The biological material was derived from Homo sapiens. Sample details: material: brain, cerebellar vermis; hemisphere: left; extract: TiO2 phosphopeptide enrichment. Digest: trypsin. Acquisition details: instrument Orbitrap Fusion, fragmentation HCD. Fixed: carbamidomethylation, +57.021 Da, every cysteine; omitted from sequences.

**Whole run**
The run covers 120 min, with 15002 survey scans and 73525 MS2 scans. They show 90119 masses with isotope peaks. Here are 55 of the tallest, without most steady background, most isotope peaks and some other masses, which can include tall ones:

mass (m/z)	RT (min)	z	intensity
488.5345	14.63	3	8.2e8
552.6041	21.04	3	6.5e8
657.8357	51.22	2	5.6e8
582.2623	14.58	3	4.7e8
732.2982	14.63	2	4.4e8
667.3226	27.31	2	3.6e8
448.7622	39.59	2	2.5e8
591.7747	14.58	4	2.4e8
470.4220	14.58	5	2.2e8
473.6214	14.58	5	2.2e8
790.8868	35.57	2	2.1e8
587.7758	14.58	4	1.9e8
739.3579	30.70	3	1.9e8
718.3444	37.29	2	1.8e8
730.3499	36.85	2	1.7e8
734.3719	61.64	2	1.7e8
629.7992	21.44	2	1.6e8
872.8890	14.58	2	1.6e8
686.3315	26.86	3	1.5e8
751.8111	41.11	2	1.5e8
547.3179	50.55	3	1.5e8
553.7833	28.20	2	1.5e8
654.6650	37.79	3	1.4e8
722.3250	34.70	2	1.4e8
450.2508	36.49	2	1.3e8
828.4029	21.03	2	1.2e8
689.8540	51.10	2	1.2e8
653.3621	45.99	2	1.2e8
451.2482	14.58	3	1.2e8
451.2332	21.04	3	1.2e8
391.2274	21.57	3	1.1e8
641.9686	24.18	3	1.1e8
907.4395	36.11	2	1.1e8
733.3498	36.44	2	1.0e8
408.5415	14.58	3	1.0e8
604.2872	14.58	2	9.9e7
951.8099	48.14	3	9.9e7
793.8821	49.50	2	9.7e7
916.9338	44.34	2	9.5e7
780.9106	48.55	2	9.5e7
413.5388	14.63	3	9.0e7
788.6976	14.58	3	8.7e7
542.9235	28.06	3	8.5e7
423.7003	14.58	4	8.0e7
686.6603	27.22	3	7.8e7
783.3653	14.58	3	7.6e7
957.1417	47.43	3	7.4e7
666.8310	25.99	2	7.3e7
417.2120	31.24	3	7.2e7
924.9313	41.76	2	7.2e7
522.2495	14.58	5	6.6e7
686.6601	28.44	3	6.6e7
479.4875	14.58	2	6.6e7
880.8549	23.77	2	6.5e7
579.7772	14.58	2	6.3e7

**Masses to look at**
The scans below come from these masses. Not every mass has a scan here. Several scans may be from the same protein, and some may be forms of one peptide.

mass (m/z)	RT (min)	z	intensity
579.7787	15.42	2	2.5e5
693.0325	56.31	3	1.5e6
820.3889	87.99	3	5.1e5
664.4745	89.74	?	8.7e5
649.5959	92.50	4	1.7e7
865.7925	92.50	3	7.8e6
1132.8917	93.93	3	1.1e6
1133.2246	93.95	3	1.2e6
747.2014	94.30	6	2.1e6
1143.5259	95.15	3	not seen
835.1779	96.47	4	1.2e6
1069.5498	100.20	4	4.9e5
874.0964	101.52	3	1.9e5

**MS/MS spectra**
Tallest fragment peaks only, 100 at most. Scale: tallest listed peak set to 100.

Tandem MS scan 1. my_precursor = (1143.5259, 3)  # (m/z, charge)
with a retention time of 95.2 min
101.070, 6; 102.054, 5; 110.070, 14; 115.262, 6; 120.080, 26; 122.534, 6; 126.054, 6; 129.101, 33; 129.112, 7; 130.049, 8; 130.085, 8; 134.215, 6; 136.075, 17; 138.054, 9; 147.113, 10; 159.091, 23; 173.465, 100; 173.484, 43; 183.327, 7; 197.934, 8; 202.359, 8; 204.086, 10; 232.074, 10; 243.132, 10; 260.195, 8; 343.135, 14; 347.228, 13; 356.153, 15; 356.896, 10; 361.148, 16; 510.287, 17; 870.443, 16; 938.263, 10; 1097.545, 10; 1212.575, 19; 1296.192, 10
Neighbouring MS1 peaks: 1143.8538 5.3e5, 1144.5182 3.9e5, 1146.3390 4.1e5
Leading candidate: SSWVMTCAYAPSGNFVACGGLDNICSIYSLK 0.90
Explained peaks: {"147.113": "y1", "260.195": "y2", "347.228": "y3", "510.287": "y4", "870.443": "y7", "1097.545": "y9", "1212.575": "y10", "361.148": "b3", "129.101": "y1-H2O", "130.085": "y1-NH3", "343.135": "b3-H2O", "356.153": "int. PSGN", "120.080": "imm F", "136.075": "imm Y", "159.091": "imm W"}

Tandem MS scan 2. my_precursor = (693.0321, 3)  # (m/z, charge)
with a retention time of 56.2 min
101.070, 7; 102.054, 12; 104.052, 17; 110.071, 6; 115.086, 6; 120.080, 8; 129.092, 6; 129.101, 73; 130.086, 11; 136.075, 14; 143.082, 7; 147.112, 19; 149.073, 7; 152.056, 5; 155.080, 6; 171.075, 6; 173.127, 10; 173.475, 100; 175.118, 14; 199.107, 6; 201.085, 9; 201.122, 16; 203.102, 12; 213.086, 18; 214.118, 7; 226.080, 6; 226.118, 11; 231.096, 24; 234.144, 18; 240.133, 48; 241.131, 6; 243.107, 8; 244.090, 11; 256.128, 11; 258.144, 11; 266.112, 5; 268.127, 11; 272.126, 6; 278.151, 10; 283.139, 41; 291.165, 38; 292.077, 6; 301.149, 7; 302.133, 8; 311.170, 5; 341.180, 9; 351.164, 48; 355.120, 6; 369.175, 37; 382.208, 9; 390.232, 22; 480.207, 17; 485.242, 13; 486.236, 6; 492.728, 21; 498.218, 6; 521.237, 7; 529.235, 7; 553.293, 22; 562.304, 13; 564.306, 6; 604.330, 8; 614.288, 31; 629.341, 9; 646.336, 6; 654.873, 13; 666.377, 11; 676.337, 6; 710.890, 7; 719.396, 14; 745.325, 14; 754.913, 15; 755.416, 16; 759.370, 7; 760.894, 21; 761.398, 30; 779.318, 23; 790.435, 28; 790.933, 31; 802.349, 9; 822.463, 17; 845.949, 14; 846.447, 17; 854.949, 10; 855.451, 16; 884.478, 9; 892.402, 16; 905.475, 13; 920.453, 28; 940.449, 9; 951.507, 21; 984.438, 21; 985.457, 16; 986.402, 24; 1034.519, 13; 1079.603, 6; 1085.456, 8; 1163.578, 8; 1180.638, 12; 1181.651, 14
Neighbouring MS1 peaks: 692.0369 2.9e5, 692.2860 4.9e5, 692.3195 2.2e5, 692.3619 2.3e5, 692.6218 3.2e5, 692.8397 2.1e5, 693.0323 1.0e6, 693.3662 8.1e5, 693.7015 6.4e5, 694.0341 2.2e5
Leading candidate: (-17.03)-QGVTEAAEKTKEGVLYVGSK 0.99
Explained peaks: {"147.112": "y1", "234.144": "y2", "291.165": "y3", "390.232": "y4", "553.293": "y5", "666.377": "y6", "822.463": "y8", "951.507": "y9", "1079.603": "y10", "1180.638": "y11", "654.873": "y12++", "719.396": "y13++", "754.913": "y14++", "790.435": "y15++", "854.949": "y16++", "905.475": "y17++", "268.127": "b3", "369.175": "b4", "498.218": "b5", "129.101": "y1-H2O", "130.086": "y1-NH3", "845.949": "y16-H2O++", "846.447": "y16-NH3++", "351.164": "b4-H2O", "480.207": "b5-H2O", "240.133": "a3", "341.180": "a4", "258.144": "int. GVT", "302.133": "int. TEA", "101.070": "imm Q", "102.054": "imm E", "136.075": "imm Y", "755.416": "y14++ isotope", "790.933": "y15++ isotope", "855.451": "y16++ isotope", "1181.651": "y11 isotope"}

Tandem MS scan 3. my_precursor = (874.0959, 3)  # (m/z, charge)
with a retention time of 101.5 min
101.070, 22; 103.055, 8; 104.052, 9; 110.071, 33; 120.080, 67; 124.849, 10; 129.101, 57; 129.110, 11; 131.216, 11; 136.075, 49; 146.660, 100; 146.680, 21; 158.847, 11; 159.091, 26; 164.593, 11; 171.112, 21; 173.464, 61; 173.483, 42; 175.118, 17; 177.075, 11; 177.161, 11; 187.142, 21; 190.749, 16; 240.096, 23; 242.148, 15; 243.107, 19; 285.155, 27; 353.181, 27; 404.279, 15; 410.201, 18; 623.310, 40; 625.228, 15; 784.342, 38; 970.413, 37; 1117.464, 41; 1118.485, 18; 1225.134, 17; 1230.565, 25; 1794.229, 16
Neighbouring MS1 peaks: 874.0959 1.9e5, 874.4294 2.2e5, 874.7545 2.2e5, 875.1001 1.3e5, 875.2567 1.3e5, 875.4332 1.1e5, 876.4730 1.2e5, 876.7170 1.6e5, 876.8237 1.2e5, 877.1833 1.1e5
Leading candidate: (-17.03)-QQIGNVVNQANLQLFWNMYNSR 0.90
Explained peaks: {"175.118": "y1", "784.342": "y6", "970.413": "y7", "1230.565": "y9", "240.096": "b2", "353.181": "b3", "410.201": "b4", "623.310": "b6", "285.155": "int. IGN", "101.070": "imm Q", "104.052": "imm M", "120.080": "imm F", "136.075": "imm Y", "159.091": "imm W"}

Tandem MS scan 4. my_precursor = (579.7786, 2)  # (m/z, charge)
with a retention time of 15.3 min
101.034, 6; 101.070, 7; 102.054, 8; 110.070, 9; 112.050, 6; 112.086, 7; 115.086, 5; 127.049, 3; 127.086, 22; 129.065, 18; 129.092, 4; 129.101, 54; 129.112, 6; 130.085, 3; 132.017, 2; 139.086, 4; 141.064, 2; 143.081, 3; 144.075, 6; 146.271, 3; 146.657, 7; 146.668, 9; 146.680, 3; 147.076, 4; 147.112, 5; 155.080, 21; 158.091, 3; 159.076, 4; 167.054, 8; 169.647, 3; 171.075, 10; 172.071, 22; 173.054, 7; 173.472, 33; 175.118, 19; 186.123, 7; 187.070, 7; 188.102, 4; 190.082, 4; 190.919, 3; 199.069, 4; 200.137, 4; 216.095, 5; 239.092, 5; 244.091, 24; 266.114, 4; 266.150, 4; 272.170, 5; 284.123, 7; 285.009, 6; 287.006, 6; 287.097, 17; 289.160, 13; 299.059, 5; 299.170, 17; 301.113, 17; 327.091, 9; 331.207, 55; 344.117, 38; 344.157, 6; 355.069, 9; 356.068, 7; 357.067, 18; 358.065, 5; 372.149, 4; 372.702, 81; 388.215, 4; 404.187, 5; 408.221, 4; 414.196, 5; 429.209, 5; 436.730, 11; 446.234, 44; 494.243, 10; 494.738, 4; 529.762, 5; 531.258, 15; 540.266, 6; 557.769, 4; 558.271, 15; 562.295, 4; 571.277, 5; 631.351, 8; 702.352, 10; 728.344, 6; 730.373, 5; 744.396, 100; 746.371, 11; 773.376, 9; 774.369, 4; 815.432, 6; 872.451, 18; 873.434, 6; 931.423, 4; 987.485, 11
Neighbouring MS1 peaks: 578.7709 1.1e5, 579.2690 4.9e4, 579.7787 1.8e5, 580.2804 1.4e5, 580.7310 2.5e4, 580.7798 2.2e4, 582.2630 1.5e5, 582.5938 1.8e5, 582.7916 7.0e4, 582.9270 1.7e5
Leading candidate: QDAAGKDSPNR 0.60 / none of these 0.40
Explained peaks: {"175.118": "y1", "289.160": "y2", "773.376": "y7", "244.091": "b2", "571.277": "b6", "158.091": "y1-NH3", "414.196": "y8-NH3++", "101.070": "a1", "216.095": "a2", "112.086": "imm R-NH3", "129.112": "imm R"}

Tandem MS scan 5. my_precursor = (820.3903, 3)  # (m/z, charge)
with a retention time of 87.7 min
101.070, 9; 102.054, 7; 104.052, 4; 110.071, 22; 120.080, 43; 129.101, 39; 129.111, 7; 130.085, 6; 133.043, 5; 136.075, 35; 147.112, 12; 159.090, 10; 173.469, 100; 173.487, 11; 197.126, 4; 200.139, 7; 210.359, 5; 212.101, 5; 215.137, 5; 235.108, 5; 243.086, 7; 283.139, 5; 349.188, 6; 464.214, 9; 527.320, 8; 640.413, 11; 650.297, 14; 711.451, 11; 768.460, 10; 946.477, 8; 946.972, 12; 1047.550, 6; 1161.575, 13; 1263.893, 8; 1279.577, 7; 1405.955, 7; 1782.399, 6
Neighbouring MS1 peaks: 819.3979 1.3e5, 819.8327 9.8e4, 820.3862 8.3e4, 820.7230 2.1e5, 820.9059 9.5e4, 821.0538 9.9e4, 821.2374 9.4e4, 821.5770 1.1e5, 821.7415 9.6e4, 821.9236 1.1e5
Leading candidate: SGRLLLAGYDDFNCNIWDAMK 0.90
Explained peaks: {"147.112": "y1", "349.188": "y3", "464.214": "y4", "650.297": "y5", "527.320": "b5", "640.413": "b6", "711.451": "b7", "768.460": "b8", "1161.575": "b11", "129.101": "y1-H2O", "130.085": "y1-NH3", "104.052": "imm M", "120.080": "imm F", "129.111": "imm R", "133.043": "imm C(cam)", "136.075": "imm Y", "159.090": "imm W"}

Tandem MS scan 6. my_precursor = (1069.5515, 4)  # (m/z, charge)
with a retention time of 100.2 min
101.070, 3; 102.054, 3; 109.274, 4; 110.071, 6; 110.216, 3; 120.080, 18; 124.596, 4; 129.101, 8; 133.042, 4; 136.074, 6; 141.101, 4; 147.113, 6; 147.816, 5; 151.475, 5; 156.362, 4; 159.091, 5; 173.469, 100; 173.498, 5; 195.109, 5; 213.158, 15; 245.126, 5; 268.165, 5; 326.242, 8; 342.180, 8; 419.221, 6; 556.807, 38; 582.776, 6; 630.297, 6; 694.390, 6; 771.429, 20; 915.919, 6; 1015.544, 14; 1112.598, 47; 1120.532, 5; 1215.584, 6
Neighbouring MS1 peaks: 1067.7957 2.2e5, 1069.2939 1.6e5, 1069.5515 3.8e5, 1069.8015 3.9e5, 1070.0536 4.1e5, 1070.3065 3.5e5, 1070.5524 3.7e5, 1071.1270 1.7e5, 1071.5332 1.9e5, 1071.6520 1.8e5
Leading candidate: VLLFQTQSPEEMQGWINKINCVAAVFSAPPFPAAIGSQK selected as M+1 0.55 / none of these 0.45
Explained peaks: {"147.113": "y1", "419.221": "y4", "771.429": "y8", "1015.544": "y10", "1112.598": "y11", "556.807": "y11++", "213.158": "b2", "326.242": "b3", "129.101": "y1-H2O", "245.126": "int. PF", "342.180": "int. PPF", "101.070": "imm Q", "102.054": "imm E", "120.080": "imm F", "133.042": "imm C(cam)", "159.091": "imm W"}

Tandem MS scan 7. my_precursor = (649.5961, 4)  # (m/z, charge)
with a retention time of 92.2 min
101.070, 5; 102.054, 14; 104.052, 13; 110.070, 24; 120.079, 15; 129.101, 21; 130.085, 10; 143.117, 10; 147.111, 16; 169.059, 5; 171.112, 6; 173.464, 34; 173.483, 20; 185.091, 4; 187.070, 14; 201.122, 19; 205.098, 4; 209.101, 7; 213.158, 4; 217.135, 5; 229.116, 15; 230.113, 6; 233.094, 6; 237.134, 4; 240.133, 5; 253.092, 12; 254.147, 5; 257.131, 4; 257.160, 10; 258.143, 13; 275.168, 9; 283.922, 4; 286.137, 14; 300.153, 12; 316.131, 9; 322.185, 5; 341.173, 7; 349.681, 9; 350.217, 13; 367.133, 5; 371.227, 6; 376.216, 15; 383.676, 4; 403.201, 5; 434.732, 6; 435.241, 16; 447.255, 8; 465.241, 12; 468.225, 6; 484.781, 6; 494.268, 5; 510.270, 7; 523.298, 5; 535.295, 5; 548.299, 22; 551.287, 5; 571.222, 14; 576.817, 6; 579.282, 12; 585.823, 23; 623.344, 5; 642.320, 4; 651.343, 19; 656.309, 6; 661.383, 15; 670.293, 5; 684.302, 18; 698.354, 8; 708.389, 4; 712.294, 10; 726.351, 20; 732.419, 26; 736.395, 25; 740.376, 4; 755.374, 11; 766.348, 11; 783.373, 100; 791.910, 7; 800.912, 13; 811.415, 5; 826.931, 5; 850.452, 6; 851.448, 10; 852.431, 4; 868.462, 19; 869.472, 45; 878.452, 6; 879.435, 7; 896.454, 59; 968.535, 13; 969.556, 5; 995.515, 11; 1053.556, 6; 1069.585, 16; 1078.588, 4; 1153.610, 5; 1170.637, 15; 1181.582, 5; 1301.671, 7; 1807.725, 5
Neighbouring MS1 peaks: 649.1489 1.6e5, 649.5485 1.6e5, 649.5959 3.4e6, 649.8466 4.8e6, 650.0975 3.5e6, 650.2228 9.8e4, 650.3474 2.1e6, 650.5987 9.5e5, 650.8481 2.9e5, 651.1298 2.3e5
Leading candidate: VIHDNFGIVEGLMTTVHAITATQK 0.99
Explained peaks: {"147.111": "y1", "275.168": "y2", "376.216": "y3", "447.255": "y4", "548.299": "y5", "661.383": "y6", "732.419": "y7", "869.472": "y8", "435.241": "y8++", "968.535": "y9", "484.781": "y9++", "1069.585": "y10", "535.295": "y10++", "1170.637": "y11", "585.823": "y11++", "1301.671": "y12", "651.343": "y12++", "736.395": "y14++", "800.912": "y15++", "850.452": "y16++", "213.158": "b2", "350.217": "b3", "465.241": "b4", "579.282": "b5", "726.351": "b6", "783.373": "b7", "896.454": "b8", "995.515": "b9", "1181.582": "b11", "129.101": "y1-H2O", "130.085": "y1-NH3", "257.160": "y2-H2O", "258.143": "y2-NH3", "322.185": "y6-H2O++", "1153.610": "y11-NH3", "576.817": "y11-H2O++", "791.910": "y15-H2O++", "766.348": "b7-NH3", "383.676": "b7-NH3++", "878.452": "b8-H2O", "879.435": "b8-NH3", "755.374": "b14-NH3++", "551.287": "a5", "698.354": "a6", "868.462": "a8", "143.117": "int. GI-CO", "169.059": "int. EG-H2O", "171.112": "int. GI", "187.070": "int. EG", "201.122": "int. TV", "205.098": "int. MT-CO", "209.101": "int. HA", "229.116": "int. VE", "230.113": "int. TQ", "233.094": "int. MT", "237.134": "int. VH", "253.092": "int. HD", "286.137": "int. VEG", "300.153": "int. EGL", "367.133": "int. HDN", "101.070": "imm Q", "102.054": "imm E", "104.052": "imm M", "110.070": "imm H", "120.079": "imm F"}

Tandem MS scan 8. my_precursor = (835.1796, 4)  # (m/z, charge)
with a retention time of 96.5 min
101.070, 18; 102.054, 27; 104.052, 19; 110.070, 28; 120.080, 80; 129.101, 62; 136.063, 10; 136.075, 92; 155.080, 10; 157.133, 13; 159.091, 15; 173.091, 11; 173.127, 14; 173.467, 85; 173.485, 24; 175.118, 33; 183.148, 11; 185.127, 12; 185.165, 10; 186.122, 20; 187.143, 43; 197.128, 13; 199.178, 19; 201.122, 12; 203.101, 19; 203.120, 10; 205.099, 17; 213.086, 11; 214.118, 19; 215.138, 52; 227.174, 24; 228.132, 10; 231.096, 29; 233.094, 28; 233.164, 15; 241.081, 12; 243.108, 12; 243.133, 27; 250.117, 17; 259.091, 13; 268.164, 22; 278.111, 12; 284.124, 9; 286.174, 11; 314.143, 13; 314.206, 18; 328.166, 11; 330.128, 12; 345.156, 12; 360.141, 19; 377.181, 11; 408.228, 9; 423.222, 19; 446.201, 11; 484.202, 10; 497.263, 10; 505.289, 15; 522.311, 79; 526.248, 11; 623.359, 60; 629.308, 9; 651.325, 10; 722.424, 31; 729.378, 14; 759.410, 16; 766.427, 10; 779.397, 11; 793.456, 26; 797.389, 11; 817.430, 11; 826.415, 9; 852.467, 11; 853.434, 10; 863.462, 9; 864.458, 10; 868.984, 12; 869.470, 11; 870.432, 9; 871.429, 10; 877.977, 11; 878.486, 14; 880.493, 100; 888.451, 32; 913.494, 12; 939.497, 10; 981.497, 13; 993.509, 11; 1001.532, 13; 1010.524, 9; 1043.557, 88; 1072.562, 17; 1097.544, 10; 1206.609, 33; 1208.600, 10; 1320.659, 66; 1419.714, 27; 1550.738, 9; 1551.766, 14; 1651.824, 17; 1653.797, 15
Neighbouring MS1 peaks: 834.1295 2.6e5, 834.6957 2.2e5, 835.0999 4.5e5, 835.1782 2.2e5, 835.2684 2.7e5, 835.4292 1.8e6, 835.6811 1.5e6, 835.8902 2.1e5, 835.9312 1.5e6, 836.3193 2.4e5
Leading candidate: GKNQAFLELATEEAAITMVNYYSAVTPHLR 0.99
Explained peaks: {"175.118": "y1", "522.311": "y4", "623.359": "y5", "722.424": "y6", "793.456": "y7", "880.493": "y8", "1043.557": "y9", "1206.609": "y10", "1320.659": "y11", "1419.714": "y12", "1651.824": "y14", "826.415": "y14++", "186.122": "b2", "759.410": "b7", "888.451": "b8", "1001.532": "b9", "1072.562": "b10", "408.228": "y3-NH3", "505.289": "y4-NH3", "863.462": "y8-NH3", "629.308": "b6-NH3", "870.432": "b8-H2O", "871.429": "b8-NH3", "155.080": "int. AT-H2O", "157.133": "int. LA-CO", "173.091": "int. AT", "173.127": "int. VT-CO", "185.127": "int. LA", "187.143": "int. IT-CO", "197.128": "int. IT-H2O", "201.122": "int. VT", "203.101": "int. TE-CO", "205.099": "int. TM-CO", "213.086": "int. TE-H2O", "214.118": "int. VN", "215.138": "int. IT", "231.096": "int. TE", "233.094": "int. TM", "241.081": "int. EE-H2O", "243.108": "int. NQ", "243.133": "int. LE", "250.117": "int. NY-CO", "259.091": "int. EE", "268.164": "int. LAT-H2O", "278.111": "int. NY", "286.174": "int. LAT", "314.143": "int. NQA", "330.128": "int. EEA", "345.156": "int. MVN", "377.181": "int. VNY", "446.201": "int. TMVN", "101.070": "imm Q", "102.054": "imm E", "104.052": "imm M", "110.070": "imm H", "120.080": "imm F", "136.075": "imm Y", "864.458": "y8-NH3 isotope"}

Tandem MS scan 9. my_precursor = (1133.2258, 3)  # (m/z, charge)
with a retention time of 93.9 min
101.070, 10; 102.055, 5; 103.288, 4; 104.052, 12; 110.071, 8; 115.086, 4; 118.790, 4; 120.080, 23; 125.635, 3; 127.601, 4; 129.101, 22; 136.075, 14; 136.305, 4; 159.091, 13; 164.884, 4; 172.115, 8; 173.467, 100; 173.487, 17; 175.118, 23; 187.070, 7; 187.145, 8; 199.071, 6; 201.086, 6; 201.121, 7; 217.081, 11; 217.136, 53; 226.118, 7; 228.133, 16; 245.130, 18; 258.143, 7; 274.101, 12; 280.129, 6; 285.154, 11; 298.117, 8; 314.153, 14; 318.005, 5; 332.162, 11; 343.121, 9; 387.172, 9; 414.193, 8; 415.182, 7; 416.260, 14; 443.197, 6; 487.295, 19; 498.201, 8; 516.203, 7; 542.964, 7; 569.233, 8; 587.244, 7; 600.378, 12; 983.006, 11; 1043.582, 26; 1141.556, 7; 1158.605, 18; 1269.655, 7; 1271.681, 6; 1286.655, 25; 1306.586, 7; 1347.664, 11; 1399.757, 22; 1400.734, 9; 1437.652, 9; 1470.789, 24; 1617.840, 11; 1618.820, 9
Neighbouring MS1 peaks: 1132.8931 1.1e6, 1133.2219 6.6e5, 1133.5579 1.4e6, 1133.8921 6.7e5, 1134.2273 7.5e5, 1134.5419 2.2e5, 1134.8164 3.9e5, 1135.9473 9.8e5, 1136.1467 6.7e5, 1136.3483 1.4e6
Leading candidate: MLSEGSVGEVQWEAEFFALQDSNNKLAGALR selected as M+1 0.90
Explained peaks: {"175.118": "y1", "416.260": "y4", "487.295": "y5", "600.378": "y6", "1043.582": "y10", "1158.605": "y11", "1399.757": "y13", "1470.789": "y14", "983.006": "y18++", "245.130": "b2", "332.162": "b3", "1269.655": "y12-NH3", "314.153": "b3-H2O", "443.197": "b4-H2O", "587.244": "b6-H2O", "217.136": "a2", "187.070": "int. EG", "199.071": "int. SE-H2O", "201.086": "int. EA", "201.121": "int. LS", "217.081": "int. SE", "228.133": "int. VQ", "274.101": "int. SEG", "414.193": "int. GEVQ", "516.203": "int. WEAE", "101.070": "imm Q", "102.055": "imm E", "104.052": "imm M", "120.080": "imm F", "159.091": "imm W"}

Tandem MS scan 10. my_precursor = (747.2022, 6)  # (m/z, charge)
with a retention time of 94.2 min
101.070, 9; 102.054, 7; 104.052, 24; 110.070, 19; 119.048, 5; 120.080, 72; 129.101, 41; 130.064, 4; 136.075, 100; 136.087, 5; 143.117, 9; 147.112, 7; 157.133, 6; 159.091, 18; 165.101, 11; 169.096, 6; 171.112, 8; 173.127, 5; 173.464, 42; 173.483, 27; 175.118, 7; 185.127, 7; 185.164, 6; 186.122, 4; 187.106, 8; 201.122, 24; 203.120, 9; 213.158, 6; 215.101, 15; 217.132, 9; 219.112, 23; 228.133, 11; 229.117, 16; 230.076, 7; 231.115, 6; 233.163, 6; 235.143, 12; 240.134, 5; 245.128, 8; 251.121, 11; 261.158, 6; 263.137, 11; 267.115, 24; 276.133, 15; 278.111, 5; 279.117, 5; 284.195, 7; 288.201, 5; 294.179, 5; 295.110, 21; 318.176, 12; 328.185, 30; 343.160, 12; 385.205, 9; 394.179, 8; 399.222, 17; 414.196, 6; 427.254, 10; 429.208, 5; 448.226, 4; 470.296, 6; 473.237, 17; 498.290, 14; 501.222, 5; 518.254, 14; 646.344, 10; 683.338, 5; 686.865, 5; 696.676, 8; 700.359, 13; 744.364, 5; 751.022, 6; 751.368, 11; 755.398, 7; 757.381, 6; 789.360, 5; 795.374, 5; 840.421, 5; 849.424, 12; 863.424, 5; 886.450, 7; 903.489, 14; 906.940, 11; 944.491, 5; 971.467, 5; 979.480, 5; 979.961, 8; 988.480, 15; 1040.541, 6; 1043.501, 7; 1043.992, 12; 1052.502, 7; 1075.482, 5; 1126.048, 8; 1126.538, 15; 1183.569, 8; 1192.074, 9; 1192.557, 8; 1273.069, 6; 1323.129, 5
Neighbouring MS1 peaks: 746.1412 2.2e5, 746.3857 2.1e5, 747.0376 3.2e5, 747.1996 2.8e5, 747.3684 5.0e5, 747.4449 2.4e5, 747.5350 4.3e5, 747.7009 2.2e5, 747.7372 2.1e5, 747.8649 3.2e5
Leading candidate: VDIVAINDPFIDLNYMVYMFQYDSTHGKFHGTVKAENGK selected as M+1 0.85 / none of these 0.15
Explained peaks: {"147.112": "y1", "318.176": "y3", "518.254": "y5", "646.344": "y6", "903.489": "y9", "1040.541": "y10", "686.865": "y13++", "755.398": "y14++", "849.424": "y16++", "906.940": "y17++", "988.480": "y18++", "1052.502": "y19++", "1126.048": "y20++", "751.022": "y20+++", "215.101": "b2", "328.185": "b3", "427.254": "b4", "498.290": "b5", "129.101": "y1-H2O", "186.122": "y2-H2O", "429.208": "y4-H2O", "501.222": "y5-NH3", "251.121": "y5-NH3++", "886.450": "y9-NH3", "840.421": "y16-H2O++", "979.480": "y18-H2O++", "979.961": "y18-NH3++", "1043.501": "y19-H2O++", "1043.992": "y19-NH3++", "187.106": "a2", "470.296": "a5", "143.117": "int. VA-CO", "157.133": "int. AI-CO", "171.112": "int. VA", "173.127": "int. TV-CO", "185.127": "int. AI", "185.164": "int. IV-CO", "201.122": "int. TV", "203.120": "int. MV-CO", "213.158": "int. IV", "217.132": "int. PF-CO", "228.133": "int. IN", "229.117": "int. DI", "230.076": "int. ND", "231.115": "int. MV", "233.163": "int. FI-CO", "235.143": "int. VY-CO", "245.128": "int. PF", "261.158": "int. FI", "263.137": "int. VY", "267.115": "int. YM-CO", "276.133": "int. FQ", "278.111": "int. NY", "279.117": "int. MF", "284.195": "int. IVA", "295.110": "int. YM", "343.160": "int. IND", "394.179": "int. YMV", "399.222": "int. DIVA", "414.196": "int. AIND", "473.237": "int. DPFI", "700.359": "int. PFIDLN", "101.070": "imm Q", "102.054": "imm E", "104.052": "imm M", "110.070": "imm H", "120.080": "imm F", "136.075": "imm Y"}

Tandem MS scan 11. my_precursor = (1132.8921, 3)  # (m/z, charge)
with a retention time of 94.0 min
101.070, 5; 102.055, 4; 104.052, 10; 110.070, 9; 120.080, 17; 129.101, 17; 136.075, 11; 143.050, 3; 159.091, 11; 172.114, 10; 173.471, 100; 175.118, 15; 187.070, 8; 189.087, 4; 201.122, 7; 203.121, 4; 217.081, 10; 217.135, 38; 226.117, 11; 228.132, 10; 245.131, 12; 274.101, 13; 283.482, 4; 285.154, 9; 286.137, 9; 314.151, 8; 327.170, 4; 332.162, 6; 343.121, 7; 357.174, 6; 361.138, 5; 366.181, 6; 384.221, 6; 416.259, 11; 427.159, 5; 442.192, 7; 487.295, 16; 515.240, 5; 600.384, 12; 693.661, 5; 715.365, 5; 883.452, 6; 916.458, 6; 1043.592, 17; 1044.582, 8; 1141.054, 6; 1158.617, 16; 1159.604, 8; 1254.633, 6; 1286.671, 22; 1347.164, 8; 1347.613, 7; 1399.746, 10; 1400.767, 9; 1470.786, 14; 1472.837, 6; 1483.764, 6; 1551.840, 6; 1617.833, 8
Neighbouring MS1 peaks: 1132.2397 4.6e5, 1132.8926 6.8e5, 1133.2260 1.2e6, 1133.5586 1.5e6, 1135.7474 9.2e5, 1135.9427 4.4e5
Leading candidate: MLSEGSVGEVQWEAEFFALQDSNNKLAGALR 0.90
Explained peaks: {"175.118": "y1", "416.259": "y4", "487.295": "y5", "600.384": "y6", "1043.592": "y10", "1158.617": "y11", "1286.671": "y12", "1399.746": "y13", "1470.786": "y14", "1347.164": "y24++", "245.131": "b2", "332.162": "b3", "314.151": "b3-H2O", "217.135": "a2", "274.101": "int. SEG", "286.137": "int. VGE", "357.174": "int. EVQ", "366.181": "int. FFA", "101.070": "imm Q", "102.055": "imm E", "104.052": "imm M", "120.080": "imm F", "159.091": "imm W"}

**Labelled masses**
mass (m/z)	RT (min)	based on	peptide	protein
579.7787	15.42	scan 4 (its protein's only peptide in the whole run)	QDAAGKDSPNR (uncertain)	SIPA1L3, if the peptide is right (rests on one peptide)
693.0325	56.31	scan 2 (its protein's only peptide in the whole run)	(-17.03)-QGVTEAAEKTKEGVLYVGSK	SNCB (rests on one peptide)
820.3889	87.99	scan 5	SGRLLLAGYDDFNCNIWDAMK	GNB2
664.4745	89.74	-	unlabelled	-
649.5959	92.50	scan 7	VIHDNFGIVEGLMTTVHAITATQK	GAPDH
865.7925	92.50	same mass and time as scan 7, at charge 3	VIHDNFGIVEGLMTTVHAITATQK	GAPDH
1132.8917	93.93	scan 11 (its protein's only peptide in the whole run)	MLSEGSVGEVQWEAEFFALQDSNNKLAGALR	HOMER3 (rests on one peptide)
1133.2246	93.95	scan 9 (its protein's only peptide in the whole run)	MLSEGSVGEVQWEAEFFALQDSNNKLAGALR selected as M+1	HOMER3 (rests on one peptide)
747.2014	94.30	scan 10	VDIVAINDPFIDLNYMVYMFQYDSTHGKFHGTVKAENGK selected as M+1	GAPDH
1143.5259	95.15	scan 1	SSWVMTCAYAPSGNFVACGGLDNICSIYSLK	GNB2
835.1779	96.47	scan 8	GKNQAFLELATEEAAITMVNYYSAVTPHLR	PTBP2
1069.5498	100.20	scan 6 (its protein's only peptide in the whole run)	VLLFQTQSPEEMQGWINKINCVAAVFSAPPFPAAIGSQK selected as M+1 (uncertain)	PSD3, if the peptide is right (rests on one peptide)
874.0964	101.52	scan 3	(-17.03)-QQIGNVVNQANLQLFWNMYNSR	NDRG4

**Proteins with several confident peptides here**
- Scans 1 and 5: 2 peptides of Guanine nucleotide-binding protein G(I)/G(S)/G(T) subunit beta-2 (GNB2, P62879). These scans cover residues 97-127 and 281-301 of its 340 residues.
- Scans 7 and 10: 2 peptides of Glyceraldehyde-3-phosphate dehydrogenase (GAPDH, P04406). These scans cover residues 28-66 and 163-186 of its 335 residues.